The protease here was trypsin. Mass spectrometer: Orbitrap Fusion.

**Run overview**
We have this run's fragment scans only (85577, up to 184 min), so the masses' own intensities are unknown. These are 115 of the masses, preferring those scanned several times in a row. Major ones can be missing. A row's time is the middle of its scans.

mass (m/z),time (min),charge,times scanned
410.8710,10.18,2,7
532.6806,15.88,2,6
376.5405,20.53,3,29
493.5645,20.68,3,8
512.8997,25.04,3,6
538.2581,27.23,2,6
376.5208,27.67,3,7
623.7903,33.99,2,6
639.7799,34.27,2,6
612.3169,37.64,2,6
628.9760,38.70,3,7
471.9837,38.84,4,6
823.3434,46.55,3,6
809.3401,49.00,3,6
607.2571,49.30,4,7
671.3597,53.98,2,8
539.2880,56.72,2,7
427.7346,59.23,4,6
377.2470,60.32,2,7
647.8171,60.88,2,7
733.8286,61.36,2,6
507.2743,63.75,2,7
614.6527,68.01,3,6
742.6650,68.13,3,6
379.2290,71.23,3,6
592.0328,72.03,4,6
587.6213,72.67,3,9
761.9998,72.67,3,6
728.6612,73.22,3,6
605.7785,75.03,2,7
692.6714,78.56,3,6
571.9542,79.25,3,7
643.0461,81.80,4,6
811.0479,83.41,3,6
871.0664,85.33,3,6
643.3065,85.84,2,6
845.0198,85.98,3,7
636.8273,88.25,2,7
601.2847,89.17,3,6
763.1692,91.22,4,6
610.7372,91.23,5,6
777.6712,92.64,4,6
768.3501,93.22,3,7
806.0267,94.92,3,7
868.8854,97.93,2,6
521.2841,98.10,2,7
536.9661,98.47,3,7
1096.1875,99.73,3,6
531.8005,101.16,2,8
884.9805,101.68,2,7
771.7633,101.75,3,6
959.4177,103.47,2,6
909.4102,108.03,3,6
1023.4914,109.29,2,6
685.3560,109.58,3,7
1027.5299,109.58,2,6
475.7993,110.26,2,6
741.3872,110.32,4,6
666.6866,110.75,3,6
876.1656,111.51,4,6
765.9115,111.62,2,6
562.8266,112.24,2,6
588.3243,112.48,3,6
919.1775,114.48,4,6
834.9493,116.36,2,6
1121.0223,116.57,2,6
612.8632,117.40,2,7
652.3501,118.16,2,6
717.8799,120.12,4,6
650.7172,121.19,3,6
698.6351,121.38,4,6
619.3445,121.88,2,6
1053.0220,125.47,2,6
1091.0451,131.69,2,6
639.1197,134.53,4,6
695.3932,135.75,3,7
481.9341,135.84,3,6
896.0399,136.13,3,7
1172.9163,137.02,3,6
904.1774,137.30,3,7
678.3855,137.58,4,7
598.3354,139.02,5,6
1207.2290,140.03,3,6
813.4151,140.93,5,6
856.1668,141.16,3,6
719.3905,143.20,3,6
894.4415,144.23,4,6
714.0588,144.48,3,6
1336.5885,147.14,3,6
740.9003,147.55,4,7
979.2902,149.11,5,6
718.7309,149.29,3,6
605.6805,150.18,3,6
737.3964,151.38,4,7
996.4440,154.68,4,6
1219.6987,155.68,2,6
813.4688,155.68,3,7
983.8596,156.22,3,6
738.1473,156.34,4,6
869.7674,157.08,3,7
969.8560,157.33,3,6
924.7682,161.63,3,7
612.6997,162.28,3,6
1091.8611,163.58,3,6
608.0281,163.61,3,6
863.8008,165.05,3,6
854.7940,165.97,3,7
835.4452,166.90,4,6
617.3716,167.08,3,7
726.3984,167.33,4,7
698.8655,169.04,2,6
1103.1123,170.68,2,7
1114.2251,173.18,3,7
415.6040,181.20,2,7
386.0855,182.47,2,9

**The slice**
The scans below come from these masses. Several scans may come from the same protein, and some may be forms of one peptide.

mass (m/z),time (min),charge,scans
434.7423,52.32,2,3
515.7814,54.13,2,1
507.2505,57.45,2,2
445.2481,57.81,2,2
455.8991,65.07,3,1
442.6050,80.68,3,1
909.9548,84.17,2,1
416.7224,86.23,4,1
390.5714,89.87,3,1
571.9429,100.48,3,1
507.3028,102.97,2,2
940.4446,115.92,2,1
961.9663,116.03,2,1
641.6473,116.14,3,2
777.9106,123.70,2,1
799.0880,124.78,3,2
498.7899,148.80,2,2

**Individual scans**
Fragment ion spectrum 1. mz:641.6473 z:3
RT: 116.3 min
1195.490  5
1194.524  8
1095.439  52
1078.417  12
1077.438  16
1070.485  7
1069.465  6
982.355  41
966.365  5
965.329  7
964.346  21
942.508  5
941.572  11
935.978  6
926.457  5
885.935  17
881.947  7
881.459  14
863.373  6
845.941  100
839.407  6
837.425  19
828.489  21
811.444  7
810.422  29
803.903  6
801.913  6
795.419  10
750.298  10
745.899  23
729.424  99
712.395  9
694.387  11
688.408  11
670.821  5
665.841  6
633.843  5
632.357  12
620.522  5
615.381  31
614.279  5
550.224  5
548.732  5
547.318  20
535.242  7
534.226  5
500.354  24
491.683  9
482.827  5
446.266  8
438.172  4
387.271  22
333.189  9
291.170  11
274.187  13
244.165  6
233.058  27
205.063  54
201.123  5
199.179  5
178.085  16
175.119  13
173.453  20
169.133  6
Match: C[+58.0055]AAEDRYDLVNDILVR
Estimated confidence: 90%
Protein: Glucose-1-phosphate adenylyltransferase (glgD, A0A3E2VR19, Enterocloster citroniae)
Interpreted peaks:
  175.119 y1
  274.187 y2
  387.271 y3
  500.354 y4
  615.381 y5
  729.424 y6
  828.489 y7
  941.572 y8
  745.899 y12++
  810.422 y13++
  845.941 y14++
  881.459 y15++
  233.058 b2
  982.355 b8
  491.683 b8++
  1095.439 b9
  712.395 y6-NH3
  801.913 y13-NH3++
  837.425 y14-NH3++
  964.346 b8-H2O
  965.329 b8-NH3
  1077.438 b9-H2O
  1078.417 b9-NH3
  205.063 a2
  550.224 int. DRYD

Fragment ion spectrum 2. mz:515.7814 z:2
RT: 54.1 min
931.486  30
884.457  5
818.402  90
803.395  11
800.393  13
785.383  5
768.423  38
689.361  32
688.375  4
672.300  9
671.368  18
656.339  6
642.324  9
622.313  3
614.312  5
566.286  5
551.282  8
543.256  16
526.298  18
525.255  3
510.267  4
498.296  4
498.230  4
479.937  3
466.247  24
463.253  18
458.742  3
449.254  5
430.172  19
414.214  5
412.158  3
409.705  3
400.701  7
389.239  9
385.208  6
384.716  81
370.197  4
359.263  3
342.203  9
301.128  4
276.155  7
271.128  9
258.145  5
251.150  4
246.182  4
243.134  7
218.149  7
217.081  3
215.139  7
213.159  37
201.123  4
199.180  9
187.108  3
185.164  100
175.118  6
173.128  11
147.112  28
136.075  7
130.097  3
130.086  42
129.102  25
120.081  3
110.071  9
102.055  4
Match: VLEYHIEK
Estimated confidence: 99%
Protein: Glucose-1-phosphate adenylyltransferase (glgD, A0A3E2VR19, Enterocloster citroniae)
Interpreted peaks:
  147.112 y1
  276.155 y2
  389.239 y3
  526.298 y4
  689.361 y5
  818.402 y6
  409.705 y6++
  931.486 y7
  466.247 y7++
  213.159 b2
  342.203 b3
  642.324 b5
  884.457 b7
  129.102 y1-H2O
  130.086 y1-NH3
  258.145 y2-H2O
  800.393 y6-H2O
  400.701 y6-H2O++
  185.164 a2
  215.139 int. LE-CO
  243.134 int. LE
  251.150 int. HI
  301.128 int. YH
  412.158 int. EYH-H2O
  414.214 int. YHI
  430.172 int. EYH
  543.256 int. LEYH
  102.055 imm E
  110.071 imm H
  136.075 imm Y

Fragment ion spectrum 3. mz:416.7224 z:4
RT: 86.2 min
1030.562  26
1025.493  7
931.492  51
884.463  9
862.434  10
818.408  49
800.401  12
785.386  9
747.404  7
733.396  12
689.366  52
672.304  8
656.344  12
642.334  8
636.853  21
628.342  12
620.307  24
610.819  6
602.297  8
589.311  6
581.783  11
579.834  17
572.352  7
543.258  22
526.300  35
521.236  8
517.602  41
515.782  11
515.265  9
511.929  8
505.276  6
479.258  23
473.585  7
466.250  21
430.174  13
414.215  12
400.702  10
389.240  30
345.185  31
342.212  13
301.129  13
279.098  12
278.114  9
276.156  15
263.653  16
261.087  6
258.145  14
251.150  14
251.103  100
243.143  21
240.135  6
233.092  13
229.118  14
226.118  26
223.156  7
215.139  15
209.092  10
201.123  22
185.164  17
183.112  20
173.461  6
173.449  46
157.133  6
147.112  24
Relative to scan 2, the neutral mass is about 633.31 Da heavier. The peaks in common include that scan's y1, y2, y3, y4, y5, y6, y7 and y7++.
Match: LDYNKVLEYHIEK
Estimated confidence: 99%
Protein: Glucose-1-phosphate adenylyltransferase (glgD, A0A3E2VR19, Enterocloster citroniae)
Interpreted peaks:
  147.112 y1
  276.156 y2
  389.240 y3
  526.300 y4
  263.653 y4++
  689.366 y5
  345.185 y5++
  818.408 y6
  931.492 y7
  466.250 y7++
  1030.562 y8
  515.782 y8++
  579.834 y9++
  636.853 y10++
  479.258 y11+++
  517.602 y12+++
  229.118 b2
  733.396 b6
  258.145 y2-H2O
  800.401 y6-H2O
  400.702 y6-H2O++
  628.342 y10-NH3++
  201.123 a2
  223.156 int. HI-CO
  251.103 int. DY-CO
  251.150 int. HI
  278.114 int. YN
  279.098 int. DY
  301.129 int. YH
  414.215 int. YHI
  430.174 int. EYH
  505.276 int. YNKV
  521.236 int. DYNK
  543.258 int. LEYH

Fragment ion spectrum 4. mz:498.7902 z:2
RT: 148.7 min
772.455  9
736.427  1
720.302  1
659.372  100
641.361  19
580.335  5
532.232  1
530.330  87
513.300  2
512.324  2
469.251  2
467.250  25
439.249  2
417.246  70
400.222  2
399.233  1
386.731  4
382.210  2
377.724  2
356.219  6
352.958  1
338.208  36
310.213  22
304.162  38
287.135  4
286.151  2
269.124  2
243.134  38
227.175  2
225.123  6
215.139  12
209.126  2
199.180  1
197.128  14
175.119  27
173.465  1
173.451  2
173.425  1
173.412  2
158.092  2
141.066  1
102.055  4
Match: [Gln->pyro-Glu]-QLIELLER
Estimated confidence: 99%
Protein: Glucose-1-phosphate adenylyltransferase (glgD, A0A3E2VR19, Enterocloster citroniae)
Interpreted peaks:
  175.119 y1
  304.162 y2
  417.246 y3
  530.330 y4
  659.372 y5
  772.455 y6
  386.731 y6++
  225.123 b2
  338.208 b3
  467.250 b4
  580.335 b5
  158.092 y1-NH3
  286.151 y2-H2O
  287.135 y2-NH3
  399.233 y3-H2O
  400.222 y3-NH3
  512.324 y4-H2O
  513.300 y4-NH3
  641.361 y5-H2O
  377.724 y6-H2O++
  197.128 a2
  310.213 a3
  199.180 int. LI-CO
  215.139 int. IE-CO
  227.175 int. LI
  243.134 int. IE
  356.219 int. LIE
  102.055 imm E

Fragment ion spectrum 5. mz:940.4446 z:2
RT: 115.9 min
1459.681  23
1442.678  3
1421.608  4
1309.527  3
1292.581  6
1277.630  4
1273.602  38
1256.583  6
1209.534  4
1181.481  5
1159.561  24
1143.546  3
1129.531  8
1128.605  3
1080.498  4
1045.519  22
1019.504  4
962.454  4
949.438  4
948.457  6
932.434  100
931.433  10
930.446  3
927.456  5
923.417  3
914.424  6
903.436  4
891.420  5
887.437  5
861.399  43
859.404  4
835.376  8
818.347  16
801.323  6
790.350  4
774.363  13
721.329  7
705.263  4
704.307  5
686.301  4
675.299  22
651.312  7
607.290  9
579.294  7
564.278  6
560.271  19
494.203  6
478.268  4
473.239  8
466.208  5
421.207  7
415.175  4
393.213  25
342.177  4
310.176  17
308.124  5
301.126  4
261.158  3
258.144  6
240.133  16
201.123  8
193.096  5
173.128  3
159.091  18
Match: LSGYWNNIASVDSYYK
Estimated confidence: 99%
Protein: Glucose-1-phosphate adenylyltransferase (glgD, A0A3E2VR19, Enterocloster citroniae)
Interpreted peaks:
  310.176 y2
  473.239 y3
  560.271 y4
  675.299 y5
  774.363 y6
  861.399 y7
  932.434 y8
  1045.519 y9
  1159.561 y10
  1273.602 y11
  1459.681 y12
  201.123 b2
  258.144 b3
  421.207 b4
  607.290 b5
  721.329 b6
  835.376 b7
  948.457 b8
  914.424 y8-H2O
  1256.583 y11-NH3
  240.133 b3-H2O
  704.307 b6-NH3
  818.347 b7-NH3
  930.446 b8-H2O
  173.128 a2
  393.213 a4
  579.294 a5
  931.433 precursor-H2O++
  308.124 int. SGY
  342.177 int. NNI
  415.175 int. WNN
  494.203 int. SGYW
  159.091 imm W

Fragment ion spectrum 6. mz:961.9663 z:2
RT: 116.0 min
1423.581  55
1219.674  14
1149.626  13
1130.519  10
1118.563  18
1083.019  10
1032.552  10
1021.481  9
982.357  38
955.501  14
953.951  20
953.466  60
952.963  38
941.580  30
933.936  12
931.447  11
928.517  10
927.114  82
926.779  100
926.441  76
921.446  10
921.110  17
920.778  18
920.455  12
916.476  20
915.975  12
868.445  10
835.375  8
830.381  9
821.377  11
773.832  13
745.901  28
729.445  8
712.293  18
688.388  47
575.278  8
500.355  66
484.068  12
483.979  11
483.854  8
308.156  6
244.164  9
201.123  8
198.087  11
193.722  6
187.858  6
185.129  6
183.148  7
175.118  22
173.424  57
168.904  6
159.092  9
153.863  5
Same neutral mass as scan 1, at another charge and at about the same time. The peaks in common include that scan's b8, y1, y4, y8 and y12++.
Match: C[+58.0055]AAEDRYDLVNDILVR
Estimated confidence: 90%
Protein: Glucose-1-phosphate adenylyltransferase (glgD, A0A3E2VR19, Enterocloster citroniae)
Interpreted peaks:
  175.118 y1
  500.355 y4
  941.580 y8
  1219.674 y10
  688.388 y11++
  745.901 y12++
  982.357 b8
  1423.581 b12
  712.293 b12++
  952.963 precursor-H2O++
  953.466 precursor-H2O++ isotope

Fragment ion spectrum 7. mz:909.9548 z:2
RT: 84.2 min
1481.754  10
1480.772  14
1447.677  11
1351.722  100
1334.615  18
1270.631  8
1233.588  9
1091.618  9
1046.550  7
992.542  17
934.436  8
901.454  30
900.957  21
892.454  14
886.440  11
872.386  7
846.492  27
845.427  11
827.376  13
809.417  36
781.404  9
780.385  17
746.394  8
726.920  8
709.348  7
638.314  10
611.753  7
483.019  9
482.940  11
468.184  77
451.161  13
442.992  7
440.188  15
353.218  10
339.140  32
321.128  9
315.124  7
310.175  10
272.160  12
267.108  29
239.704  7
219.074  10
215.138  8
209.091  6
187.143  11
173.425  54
Match: NSHEPYVVIAAGDGVYK
Estimated confidence: 99%
Protein: Glucose-1-phosphate adenylyltransferase (glgD, A0A3E2VR19, Enterocloster citroniae)
Interpreted peaks:
  310.175 y2
  638.314 y6
  709.348 y7
  780.385 y8
  992.542 y10
  1091.618 y11
  1351.722 y13
  1480.772 y14
  809.417 y15++
  339.140 b3
  468.184 b4
  827.376 b7
  321.128 b3-H2O
  451.161 b4-NH3
  440.188 a4
  900.957 precursor-H2O++
  901.454 precursor-NH3++
  267.108 int. HE

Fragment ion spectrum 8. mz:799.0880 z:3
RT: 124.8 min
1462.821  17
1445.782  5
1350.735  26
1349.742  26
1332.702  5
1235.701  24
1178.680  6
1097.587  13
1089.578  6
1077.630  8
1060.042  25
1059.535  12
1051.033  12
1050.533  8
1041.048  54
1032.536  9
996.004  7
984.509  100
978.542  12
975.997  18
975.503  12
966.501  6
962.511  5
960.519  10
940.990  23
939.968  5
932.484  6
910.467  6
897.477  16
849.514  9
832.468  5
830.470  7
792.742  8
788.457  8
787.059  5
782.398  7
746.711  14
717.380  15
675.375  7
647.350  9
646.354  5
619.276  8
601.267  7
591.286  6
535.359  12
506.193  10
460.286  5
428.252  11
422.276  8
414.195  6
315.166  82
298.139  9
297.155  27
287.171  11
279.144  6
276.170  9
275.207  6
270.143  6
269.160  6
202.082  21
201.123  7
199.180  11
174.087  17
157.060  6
Match: NSLISSGC[+58.0055]ILNGTVENSILFKK
Estimated confidence: 90%
Protein: Glucose-1-phosphate adenylyltransferase (glgD, A0A3E2VR19, Enterocloster citroniae)
Interpreted peaks:
  275.207 y2
  422.276 y3
  535.359 y4
  849.514 y7
  1077.630 y9
  1178.680 y10
  1235.701 y11
  1349.742 y12
  675.375 y12++
  1462.821 y13
  788.457 y14++
  897.477 y16++
  940.990 y17++
  984.509 y18++
  1041.048 y19++
  1097.587 y20++
  202.082 b2
  315.166 b3
  428.252 b4
  1332.702 y12-NH3
  1445.782 y13-NH3
  932.484 y17-NH3++
  975.503 y18-H2O++
  975.997 y18-NH3++
  1032.536 y19-NH3++
  297.155 b3-H2O
  298.139 b3-NH3
  174.087 a2
  287.171 a3
  201.123 int. SL
  1350.735 y12 isotope
Probable co-eluting peptide: FKGALEQSVKDTEELAADLATR/3 at m/z 798.08, with b2 276.170, y4 460.286, b6 646.354, y8 830.470, b9 960.519

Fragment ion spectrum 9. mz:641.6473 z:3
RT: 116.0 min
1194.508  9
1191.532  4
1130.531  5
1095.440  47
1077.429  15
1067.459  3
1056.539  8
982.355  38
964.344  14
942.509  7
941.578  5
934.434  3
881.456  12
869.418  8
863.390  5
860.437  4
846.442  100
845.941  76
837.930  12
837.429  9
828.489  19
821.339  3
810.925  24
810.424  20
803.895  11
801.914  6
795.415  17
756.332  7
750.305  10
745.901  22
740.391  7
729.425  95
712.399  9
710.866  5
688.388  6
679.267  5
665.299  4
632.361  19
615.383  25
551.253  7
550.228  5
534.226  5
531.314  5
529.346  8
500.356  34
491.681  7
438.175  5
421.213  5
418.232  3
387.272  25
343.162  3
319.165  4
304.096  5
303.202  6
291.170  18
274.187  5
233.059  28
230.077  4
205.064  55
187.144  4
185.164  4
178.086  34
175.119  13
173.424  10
The same precursor as scan 1 and at about the same time. The peaks in common include that scan's y5, y6, y7, y8, y12++, y13++, y14++ and y15++.
Match: C[+58.0055]AAEDRYDLVNDILVR
Estimated confidence: 90%
Protein: Glucose-1-phosphate adenylyltransferase (glgD, A0A3E2VR19, Enterocloster citroniae)
Interpreted peaks:
  175.119 y1
  274.187 y2
  387.272 y3
  500.356 y4
  615.383 y5
  729.425 y6
  828.489 y7
  941.578 y8
  688.388 y11++
  745.901 y12++
  810.424 y13++
  845.941 y14++
  881.456 y15++
  233.059 b2
  304.096 b3
  982.355 b8
  491.681 b8++
  1095.440 b9
  1194.508 b10
  712.399 y6-NH3
  801.914 y13-NH3++
  837.429 y14-NH3++
  964.344 b8-H2O
  1077.429 b9-H2O
  205.064 a2
  230.077 int. ND
  343.162 int. NDI
  550.228 int. DRYD
  810.925 y13++ isotope
  837.930 y14-NH3++ isotope
  846.442 y14++ isotope

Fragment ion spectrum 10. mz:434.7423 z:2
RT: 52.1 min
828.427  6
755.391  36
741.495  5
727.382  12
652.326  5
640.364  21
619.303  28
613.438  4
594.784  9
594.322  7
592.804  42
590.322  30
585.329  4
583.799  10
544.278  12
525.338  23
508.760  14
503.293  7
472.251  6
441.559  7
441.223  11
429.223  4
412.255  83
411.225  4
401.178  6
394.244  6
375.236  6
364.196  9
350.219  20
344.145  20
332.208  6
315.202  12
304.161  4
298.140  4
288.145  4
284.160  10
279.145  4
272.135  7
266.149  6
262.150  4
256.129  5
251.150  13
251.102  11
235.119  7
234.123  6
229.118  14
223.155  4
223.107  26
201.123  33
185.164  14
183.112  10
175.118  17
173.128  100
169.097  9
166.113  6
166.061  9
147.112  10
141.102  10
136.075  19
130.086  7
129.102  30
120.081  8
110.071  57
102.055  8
Match: IDDLPPAK
Estimated confidence: 99%
Protein: Glucose-1-phosphate adenylyltransferase (glgD, A0A3E2VR19, Enterocloster citroniae)
Interpreted peaks:
  147.112 y1
  315.202 y3
  412.255 y4
  525.338 y5
  640.364 y6
  755.391 y7
  229.118 b2
  344.145 b3
  129.102 y1-H2O
  130.086 y1-NH3
  394.244 y4-H2O
  201.123 a2
  266.149 int. PPA

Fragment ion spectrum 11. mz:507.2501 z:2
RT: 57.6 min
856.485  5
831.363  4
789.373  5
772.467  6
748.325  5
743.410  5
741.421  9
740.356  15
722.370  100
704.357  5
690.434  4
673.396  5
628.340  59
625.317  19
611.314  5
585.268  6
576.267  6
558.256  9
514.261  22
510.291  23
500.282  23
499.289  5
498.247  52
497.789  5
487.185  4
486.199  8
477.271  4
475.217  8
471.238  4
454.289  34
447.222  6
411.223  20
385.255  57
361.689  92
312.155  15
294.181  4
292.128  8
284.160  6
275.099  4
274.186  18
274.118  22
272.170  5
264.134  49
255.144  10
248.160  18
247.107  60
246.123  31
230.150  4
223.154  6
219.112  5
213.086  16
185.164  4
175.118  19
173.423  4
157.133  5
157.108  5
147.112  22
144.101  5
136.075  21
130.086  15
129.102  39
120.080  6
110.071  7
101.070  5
Match: QYPDVYTK
Estimated confidence: 99%
Protein: Glucose-1-phosphate adenylyltransferase (glgD, A0A3E2VR19, Enterocloster citroniae)
Interpreted peaks:
  147.112 y1
  248.160 y2
  411.223 y3
  510.291 y4
  625.317 y5
  722.370 y6
  361.689 y6++
  292.128 b2
  129.102 y1-H2O
  130.086 y1-NH3
  230.150 y2-H2O
  704.357 y6-H2O
  274.118 b2-H2O
  275.099 b2-NH3
  486.199 b4-H2O
  487.185 b4-NH3
  585.268 b5-H2O
  748.325 b6-H2O
  101.070 a1
  264.134 a2
  498.247 precursor-H2O++
  213.086 int. PD
  312.155 int. PDV
  475.217 int. YPDV
  576.267 int. PDVYT
  136.075 imm Y

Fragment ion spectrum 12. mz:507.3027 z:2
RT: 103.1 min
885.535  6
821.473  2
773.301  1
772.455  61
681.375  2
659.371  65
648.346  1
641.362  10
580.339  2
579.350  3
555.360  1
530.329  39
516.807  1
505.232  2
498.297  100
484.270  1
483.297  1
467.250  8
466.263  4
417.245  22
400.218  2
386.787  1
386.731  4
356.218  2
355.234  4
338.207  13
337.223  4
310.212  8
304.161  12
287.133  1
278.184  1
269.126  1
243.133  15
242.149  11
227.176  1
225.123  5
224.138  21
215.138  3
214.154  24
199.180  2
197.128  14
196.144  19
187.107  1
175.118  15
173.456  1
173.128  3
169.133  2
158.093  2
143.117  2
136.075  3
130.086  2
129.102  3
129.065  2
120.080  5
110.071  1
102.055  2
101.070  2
Relative to scan 4, this peptide measures about 17.02 Da heavier. Recurring here: scan 4's y1, y2, y3, y4, y5, y6 and y6++. Shifted by that mass: scan 4's b2 to 242.149, b3 to 355.234.
Match: QLIELLER
Estimated confidence: 99%
Protein: Glucose-1-phosphate adenylyltransferase (glgD, A0A3E2VR19, Enterocloster citroniae)
Interpreted peaks:
  175.118 y1
  304.161 y2
  417.245 y3
  530.329 y4
  659.371 y5
  772.455 y6
  386.731 y6++
  885.535 y7
  242.149 b2
  355.234 b3
  158.093 y1-NH3
  287.133 y2-NH3
  400.218 y3-NH3
  641.362 y5-H2O
  224.138 b2-H2O
  225.123 b2-NH3
  337.223 b3-H2O
  338.207 b3-NH3
  466.263 b4-H2O
  467.250 b4-NH3
  579.350 b5-H2O
  821.473 b7-H2O
  101.070 a1
  214.154 a2
  498.297 precursor-H2O++
  199.180 int. LI-CO
  215.138 int. IE-CO
  227.176 int. LI
  243.133 int. IE
  356.218 int. LIE
  102.055 imm E

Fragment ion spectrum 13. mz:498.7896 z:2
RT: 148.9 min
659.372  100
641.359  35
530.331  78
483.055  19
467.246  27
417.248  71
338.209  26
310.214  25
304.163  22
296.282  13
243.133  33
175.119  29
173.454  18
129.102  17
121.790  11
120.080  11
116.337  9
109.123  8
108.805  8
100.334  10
The same precursor as scan 4 and at about the same time. Recurring here: scan 4's b3, b4, y1, y2, y3, y4 and y5.
Match: [Gln->pyro-Glu]-QLIELLER
Estimated confidence: 99%
Protein: Glucose-1-phosphate adenylyltransferase (glgD, A0A3E2VR19, Enterocloster citroniae)
Interpreted peaks:
  175.119 y1
  304.163 y2
  417.248 y3
  530.331 y4
  659.372 y5
  338.209 b3
  467.246 b4
  641.359 y5-H2O
  310.214 a3
  243.133 int. IE

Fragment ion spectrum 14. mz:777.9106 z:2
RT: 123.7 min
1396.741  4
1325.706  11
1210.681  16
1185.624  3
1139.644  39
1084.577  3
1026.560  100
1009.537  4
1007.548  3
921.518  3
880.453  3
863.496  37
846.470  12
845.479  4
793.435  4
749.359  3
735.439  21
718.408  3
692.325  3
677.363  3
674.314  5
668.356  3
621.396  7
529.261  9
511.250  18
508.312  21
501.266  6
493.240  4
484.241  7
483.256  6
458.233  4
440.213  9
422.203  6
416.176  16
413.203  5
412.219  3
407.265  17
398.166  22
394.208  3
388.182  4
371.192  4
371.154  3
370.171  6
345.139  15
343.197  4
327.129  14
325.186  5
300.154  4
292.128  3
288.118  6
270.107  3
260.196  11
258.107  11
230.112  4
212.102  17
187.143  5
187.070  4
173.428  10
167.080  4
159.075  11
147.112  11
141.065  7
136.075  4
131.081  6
Match: GTADALYQNLTFLK
Estimated confidence: 99%
Protein: Glucose-1-phosphate adenylyltransferase (glgD, A0A3E2VR19, Enterocloster citroniae)
Interpreted peaks:
  147.112 y1
  260.196 y2
  407.265 y3
  508.312 y4
  621.396 y5
  735.439 y6
  863.496 y7
  1026.560 y8
  1139.644 y9
  1210.681 y10
  1325.706 y11
  1396.741 y12
  159.075 b2
  230.112 b3
  345.139 b4
  416.176 b5
  529.261 b6
  692.325 b7
  718.408 y6-NH3
  845.479 y7-H2O
  846.470 y7-NH3
  1009.537 y8-NH3
  141.065 b2-H2O
  212.102 b3-H2O
  327.129 b4-H2O
  398.166 b5-H2O
  511.250 b6-H2O
  674.314 b7-H2O
  131.081 a2
  388.182 a5
  501.266 a6
  187.070 int. AD
  258.107 int. ADA
  270.107 int. TAD-H2O
  288.118 int. TAD
  292.128 int. YQ
  300.154 int. DAL
  371.192 int. ADAL
  136.075 imm Y

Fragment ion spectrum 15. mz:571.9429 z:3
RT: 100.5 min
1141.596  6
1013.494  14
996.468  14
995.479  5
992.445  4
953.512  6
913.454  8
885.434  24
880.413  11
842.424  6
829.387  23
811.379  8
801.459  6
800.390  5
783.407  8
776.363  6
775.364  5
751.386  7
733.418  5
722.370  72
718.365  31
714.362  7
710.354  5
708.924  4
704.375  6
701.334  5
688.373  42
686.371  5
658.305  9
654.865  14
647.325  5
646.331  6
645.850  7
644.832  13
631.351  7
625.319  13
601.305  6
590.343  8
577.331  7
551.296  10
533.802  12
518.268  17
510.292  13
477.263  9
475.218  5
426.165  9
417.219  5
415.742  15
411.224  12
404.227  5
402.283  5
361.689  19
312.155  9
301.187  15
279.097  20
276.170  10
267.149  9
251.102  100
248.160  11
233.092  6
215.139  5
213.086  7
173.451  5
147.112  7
Against scan 11, the neutral mass is about 700.32 Da heavier. Recurring here: that scan's y1, y2, y3, y4, y5, y6 and y6++. Moved by the same mass: that scan's b2 to 992.445 (b7 here).
Match: DYFFKQYPDVYTK
Estimated confidence: 99%
Protein: Glucose-1-phosphate adenylyltransferase (glgD, A0A3E2VR19, Enterocloster citroniae)
Interpreted peaks:
  147.112 y1
  248.160 y2
  411.224 y3
  510.292 y4
  625.319 y5
  722.370 y6
  361.689 y6++
  885.434 y7
  1013.494 y8
  1141.596 y9
  644.832 y10++
  718.365 y11++
  279.097 b2
  426.165 b3
  701.334 b5
  829.387 b6
  992.445 b7
  995.479 y8-H2O
  996.468 y8-NH3
  811.379 b6-H2O
  251.102 a2
  213.086 int. PD
  276.170 int. FK
  312.155 int. PDV
  404.227 int. FKQ
  475.218 int. YPDV
  551.296 int. FFKQ
Probable co-eluting peptide: GTLHLNDEVEIIGIHEDVRK/4 at m/z 572.56, with y3 402.283, y6 783.407, b8 880.413, y8 953.512

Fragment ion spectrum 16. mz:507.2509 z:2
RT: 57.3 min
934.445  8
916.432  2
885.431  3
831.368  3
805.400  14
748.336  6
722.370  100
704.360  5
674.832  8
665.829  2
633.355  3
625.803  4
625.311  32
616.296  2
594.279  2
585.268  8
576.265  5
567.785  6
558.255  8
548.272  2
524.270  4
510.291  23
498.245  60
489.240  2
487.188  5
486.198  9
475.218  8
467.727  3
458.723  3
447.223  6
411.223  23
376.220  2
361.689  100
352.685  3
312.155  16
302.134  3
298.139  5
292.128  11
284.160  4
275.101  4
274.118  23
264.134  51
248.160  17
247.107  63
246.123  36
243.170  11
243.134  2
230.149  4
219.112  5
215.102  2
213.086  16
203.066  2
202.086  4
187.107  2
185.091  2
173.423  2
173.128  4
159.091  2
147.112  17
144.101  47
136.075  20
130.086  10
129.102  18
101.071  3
The same precursor as scan 11 and at about the same time. Recurring here: scan 11's b2, y1, y2, y3, y4, y6 and y6++.
Match: QYPDVYTK
Estimated confidence: 99%
Protein: Glucose-1-phosphate adenylyltransferase (glgD, A0A3E2VR19, Enterocloster citroniae)
Interpreted peaks:
  147.112 y1
  248.160 y2
  411.223 y3
  510.291 y4
  722.370 y6
  361.689 y6++
  885.431 y7
  292.128 b2
  129.102 y1-H2O
  130.086 y1-NH3
  230.149 y2-H2O
  704.360 y6-H2O
  352.685 y6-H2O++
  274.118 b2-H2O
  275.101 b2-NH3
  486.198 b4-H2O
  585.268 b5-H2O
  101.071 a1
  264.134 a2
  498.245 precursor-H2O++
  185.091 int. PD-CO
  187.107 int. DV-CO
  213.086 int. PD
  215.102 int. DV
  312.155 int. PDV
  475.218 int. YPDV
  576.265 int. PDVYT
  136.075 imm Y

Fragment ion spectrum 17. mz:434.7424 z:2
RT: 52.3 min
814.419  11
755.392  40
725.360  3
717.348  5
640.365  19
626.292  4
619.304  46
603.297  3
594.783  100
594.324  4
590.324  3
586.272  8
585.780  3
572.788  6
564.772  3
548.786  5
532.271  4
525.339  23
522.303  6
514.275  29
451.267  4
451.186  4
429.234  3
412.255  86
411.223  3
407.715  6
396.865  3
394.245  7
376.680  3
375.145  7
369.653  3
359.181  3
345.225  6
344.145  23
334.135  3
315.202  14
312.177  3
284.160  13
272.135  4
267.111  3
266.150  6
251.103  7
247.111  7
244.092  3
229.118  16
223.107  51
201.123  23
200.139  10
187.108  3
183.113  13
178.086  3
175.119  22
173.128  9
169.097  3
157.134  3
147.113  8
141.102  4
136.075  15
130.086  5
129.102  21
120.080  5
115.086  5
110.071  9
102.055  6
The same precursor as scan 10 and at about the same time. Recurring here: scan 10's b2, b3, y1, y3, y4, y5, y6 and y7.
Match: IDDLPPAK
Estimated confidence: 99%
Protein: Glucose-1-phosphate adenylyltransferase (glgD, A0A3E2VR19, Enterocloster citroniae)
Interpreted peaks:
  147.113 y1
  315.202 y3
  412.255 y4
  525.339 y5
  640.365 y6
  755.392 y7
  229.118 b2
  344.145 b3
  129.102 y1-H2O
  130.086 y1-NH3
  200.139 y2-H2O
  394.245 y4-H2O
  201.123 a2
  266.150 int. PPA

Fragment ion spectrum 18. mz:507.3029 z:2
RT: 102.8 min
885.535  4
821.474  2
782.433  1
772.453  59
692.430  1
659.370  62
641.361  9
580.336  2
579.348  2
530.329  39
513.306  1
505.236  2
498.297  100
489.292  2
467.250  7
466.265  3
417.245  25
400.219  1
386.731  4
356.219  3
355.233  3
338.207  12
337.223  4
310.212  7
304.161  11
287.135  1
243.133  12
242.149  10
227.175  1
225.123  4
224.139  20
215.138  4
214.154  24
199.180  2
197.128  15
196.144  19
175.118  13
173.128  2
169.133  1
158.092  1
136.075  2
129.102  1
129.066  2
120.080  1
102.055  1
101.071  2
Same precursor as scan 12 and at about the same time. Recurring here: scan 12's y1, y2, y3, y4, y5, y6, y6++ and y7.
Match: QLIELLER
Estimated confidence: 99%
Protein: Glucose-1-phosphate adenylyltransferase (glgD, A0A3E2VR19, Enterocloster citroniae)
Interpreted peaks:
  175.118 y1
  304.161 y2
  417.245 y3
  530.329 y4
  659.370 y5
  772.453 y6
  386.731 y6++
  885.535 y7
  242.149 b2
  355.233 b3
  158.092 y1-NH3
  287.135 y2-NH3
  400.219 y3-NH3
  513.306 y4-NH3
  641.361 y5-H2O
  224.139 b2-H2O
  225.123 b2-NH3
  337.223 b3-H2O
  338.207 b3-NH3
  466.265 b4-H2O
  467.250 b4-NH3
  579.348 b5-H2O
  580.336 b5-NH3
  692.430 b6-H2O
  821.474 b7-H2O
  101.071 a1
  214.154 a2
  498.297 precursor-H2O++
  199.180 int. LI-CO
  215.138 int. IE-CO
  227.175 int. LI
  243.133 int. IE
  356.219 int. LIE
  102.055 imm E

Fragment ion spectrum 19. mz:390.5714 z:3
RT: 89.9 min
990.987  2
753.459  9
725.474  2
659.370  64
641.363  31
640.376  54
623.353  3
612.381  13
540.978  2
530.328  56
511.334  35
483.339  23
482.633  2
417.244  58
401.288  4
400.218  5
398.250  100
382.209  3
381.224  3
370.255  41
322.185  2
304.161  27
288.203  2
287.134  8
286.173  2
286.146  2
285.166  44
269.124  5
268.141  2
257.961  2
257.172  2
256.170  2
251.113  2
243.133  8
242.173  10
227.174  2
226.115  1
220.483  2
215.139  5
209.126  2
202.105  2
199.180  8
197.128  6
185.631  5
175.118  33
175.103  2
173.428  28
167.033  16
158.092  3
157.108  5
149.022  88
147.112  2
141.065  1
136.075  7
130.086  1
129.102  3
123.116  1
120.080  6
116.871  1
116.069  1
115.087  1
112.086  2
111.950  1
Relative to scan 18, this peptide measures about 156.10 Da heavier. Recurring here: scan 18's y1, y2, y3, y4 and y5. Moved by the same mass: that scan's b2 to 398.250 (b3 here), b3 to 511.334 (b4 here).
Match: RQLIELLER
Estimated confidence: 99%
Protein: Glucose-1-phosphate adenylyltransferase (glgD, A0A3E2VR19, Enterocloster citroniae)
Interpreted peaks:
  175.118 y1
  304.161 y2
  417.244 y3
  209.126 y3++
  530.328 y4
  659.370 y5
  285.166 b2
  398.250 b3
  511.334 b4
  256.170 b4++
  640.376 b5
  753.459 b6
  157.108 y1-H2O
  158.092 y1-NH3
  287.134 y2-NH3
  400.218 y3-NH3
  641.363 y5-H2O
  268.141 b2-NH3
  381.224 b3-NH3
  623.353 b5-NH3
  257.172 a2
  370.255 a3
  483.339 a4
  612.381 a5
  199.180 int. LI-CO
  215.139 int. IE-CO
  227.174 int. LI
  243.133 int. IE
  112.086 imm R-NH3

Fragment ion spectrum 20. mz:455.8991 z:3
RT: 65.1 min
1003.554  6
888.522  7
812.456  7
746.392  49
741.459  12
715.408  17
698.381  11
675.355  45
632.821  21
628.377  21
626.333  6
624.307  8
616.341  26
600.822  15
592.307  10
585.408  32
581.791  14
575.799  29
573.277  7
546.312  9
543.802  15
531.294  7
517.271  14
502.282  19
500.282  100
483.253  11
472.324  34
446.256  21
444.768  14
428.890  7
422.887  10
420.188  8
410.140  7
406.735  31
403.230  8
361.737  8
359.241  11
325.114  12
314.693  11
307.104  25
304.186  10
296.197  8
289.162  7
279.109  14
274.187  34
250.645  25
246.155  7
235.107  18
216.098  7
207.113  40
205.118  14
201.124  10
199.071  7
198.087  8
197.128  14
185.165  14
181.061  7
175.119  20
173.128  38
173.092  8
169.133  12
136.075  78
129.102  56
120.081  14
Match: TNM[Oxidation]DFLKPEVR
Estimated confidence: 99%
Protein: Glucose-1-phosphate adenylyltransferase (glgD, A0A3E2VR19, Enterocloster citroniae)
Interpreted peaks:
  175.119 y1
  274.187 y2
  403.230 y3
  500.282 y4
  250.645 y4++
  628.377 y5
  314.693 y5++
  741.459 y6
  888.522 y7
  444.768 y7++
  1003.554 y8
  502.282 y8++
  575.799 y9++
  632.821 y10++
  216.098 b2
  483.253 y4-NH3
  543.802 y9-CH4SO++
  600.822 y10-CH4SO++
  624.307 y10-NH3++
  198.087 b2-H2O
  199.071 b2-NH3
  410.140 int. M[Oxidation]DF
  120.081 imm F

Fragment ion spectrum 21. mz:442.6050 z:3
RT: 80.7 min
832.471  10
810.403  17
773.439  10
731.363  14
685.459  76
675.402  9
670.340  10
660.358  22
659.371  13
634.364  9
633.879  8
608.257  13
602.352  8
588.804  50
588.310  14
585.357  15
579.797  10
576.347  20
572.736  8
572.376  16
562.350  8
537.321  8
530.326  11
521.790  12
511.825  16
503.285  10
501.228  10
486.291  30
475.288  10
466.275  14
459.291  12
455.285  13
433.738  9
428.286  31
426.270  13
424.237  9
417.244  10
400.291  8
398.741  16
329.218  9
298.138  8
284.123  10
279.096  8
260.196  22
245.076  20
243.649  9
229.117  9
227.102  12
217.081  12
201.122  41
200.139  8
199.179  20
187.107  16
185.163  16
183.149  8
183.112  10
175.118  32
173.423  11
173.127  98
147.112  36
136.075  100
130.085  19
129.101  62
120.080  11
Relative to scan 19, the neutral mass is about 156.10 Da heavier. Recurring here: that scan's y1, y3, y4 and y5.
Match: RRQLIELLER
Estimated confidence: 90%
Protein: Glucose-1-phosphate adenylyltransferase (glgD, A0A3E2VR19, Enterocloster citroniae)
Interpreted peaks:
  175.118 y1
  417.244 y3
  530.326 y4
  659.371 y5
  585.357 y9++
  398.741 b6++
  455.285 b7++
  511.825 b8++
  576.347 b9++
  424.237 b3-NH3
  537.321 b4-NH3

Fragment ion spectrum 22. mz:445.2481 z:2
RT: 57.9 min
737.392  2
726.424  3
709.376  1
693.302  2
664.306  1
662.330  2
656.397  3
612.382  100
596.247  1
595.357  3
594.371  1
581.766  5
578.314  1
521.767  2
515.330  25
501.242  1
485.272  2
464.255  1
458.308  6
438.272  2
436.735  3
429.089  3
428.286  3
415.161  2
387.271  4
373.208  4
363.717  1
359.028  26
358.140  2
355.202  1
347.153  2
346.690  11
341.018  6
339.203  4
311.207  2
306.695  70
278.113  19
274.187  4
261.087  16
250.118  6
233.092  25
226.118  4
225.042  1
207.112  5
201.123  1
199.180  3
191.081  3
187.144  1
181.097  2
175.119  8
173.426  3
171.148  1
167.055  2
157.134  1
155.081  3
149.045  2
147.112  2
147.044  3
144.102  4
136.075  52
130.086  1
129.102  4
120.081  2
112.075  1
Match: YNPGAIVR
Estimated confidence: 99%
Protein: Glucose-1-phosphate adenylyltransferase (glgD, A0A3E2VR19, Enterocloster citroniae)
Interpreted peaks:
  175.119 y1
  274.187 y2
  387.271 y3
  458.308 y4
  515.330 y5
  612.382 y6
  306.695 y6++
  726.424 y7
  363.717 y7++
  278.113 b2
  595.357 y6-NH3
  355.202 y7-NH3++
  261.087 b2-NH3
  358.140 b3-NH3
  415.161 b4-NH3
  250.118 a2
  436.735 precursor-NH3++
  155.081 int. PG
  226.118 int. PGA
  339.203 int. PGAI
  438.272 int. PGAIV
  136.075 imm Y

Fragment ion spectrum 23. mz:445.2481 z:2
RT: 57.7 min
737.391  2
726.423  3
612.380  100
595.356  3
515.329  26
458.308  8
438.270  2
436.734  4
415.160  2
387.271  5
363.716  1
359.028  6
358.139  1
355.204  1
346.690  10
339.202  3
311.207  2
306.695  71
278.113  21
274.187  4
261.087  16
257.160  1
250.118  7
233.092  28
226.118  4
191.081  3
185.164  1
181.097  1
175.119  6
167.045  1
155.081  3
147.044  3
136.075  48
The same precursor as scan 22 and at about the same time. Recurring here: scan 22's y2, y3, y4, y5, y6, y6++, y7 and y7++.
Match: YNPGAIVR
Estimated confidence: 99%
Protein: Glucose-1-phosphate adenylyltransferase (glgD, A0A3E2VR19, Enterocloster citroniae)
Interpreted peaks:
  175.119 y1
  274.187 y2
  387.271 y3
  458.308 y4
  515.329 y5
  612.380 y6
  306.695 y6++
  726.423 y7
  363.716 y7++
  278.113 b2
  257.160 y2-NH3
  595.356 y6-NH3
  355.204 y7-NH3++
  261.087 b2-NH3
  358.139 b3-NH3
  415.160 b4-NH3
  250.118 a2
  436.734 precursor-NH3++
  155.081 int. PG
  226.118 int. PGA
  339.202 int. PGAI
  438.270 int. PGAIV
  136.075 imm Y

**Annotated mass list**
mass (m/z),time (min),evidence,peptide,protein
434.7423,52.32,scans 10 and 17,IDDLPPAK,glgD
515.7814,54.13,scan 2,VLEYHIEK,glgD
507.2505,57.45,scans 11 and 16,QYPDVYTK,glgD
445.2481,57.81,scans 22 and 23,YNPGAIVR,glgD
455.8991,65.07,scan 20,TNM[Oxidation]DFLKPEVR,glgD
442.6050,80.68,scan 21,RRQLIELLER,glgD
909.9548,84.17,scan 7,NSHEPYVVIAAGDGVYK,glgD
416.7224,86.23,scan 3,LDYNKVLEYHIEK,glgD
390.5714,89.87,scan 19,RQLIELLER,glgD
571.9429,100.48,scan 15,DYFFKQYPDVYTK,glgD
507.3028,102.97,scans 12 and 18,QLIELLER,glgD
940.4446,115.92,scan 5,LSGYWNNIASVDSYYK,glgD
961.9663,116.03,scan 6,C[+58.0055]AAEDRYDLVNDILVR,glgD
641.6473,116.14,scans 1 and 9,C[+58.0055]AAEDRYDLVNDILVR,glgD
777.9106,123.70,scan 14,GTADALYQNLTFLK,glgD
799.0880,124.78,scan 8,NSLISSGC[+58.0055]ILNGTVENSILFKK,glgD
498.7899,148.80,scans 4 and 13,[Gln->pyro-Glu]-QLIELLER,glgD

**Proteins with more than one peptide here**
- Scans 1, 2, 3, 4, 5, 6, 7, 8, 9, 10, 11, 12, 13, 14, 15, 16, 17, 18, 19, 20, 21, 22 and 23: 15 peptides of Glucose-1-phosphate adenylyltransferase (glgD, A0A3E2VR19, Enterocloster citroniae). These scans cover residues 99-142, 197-222 and 234-311 of its 373 residues.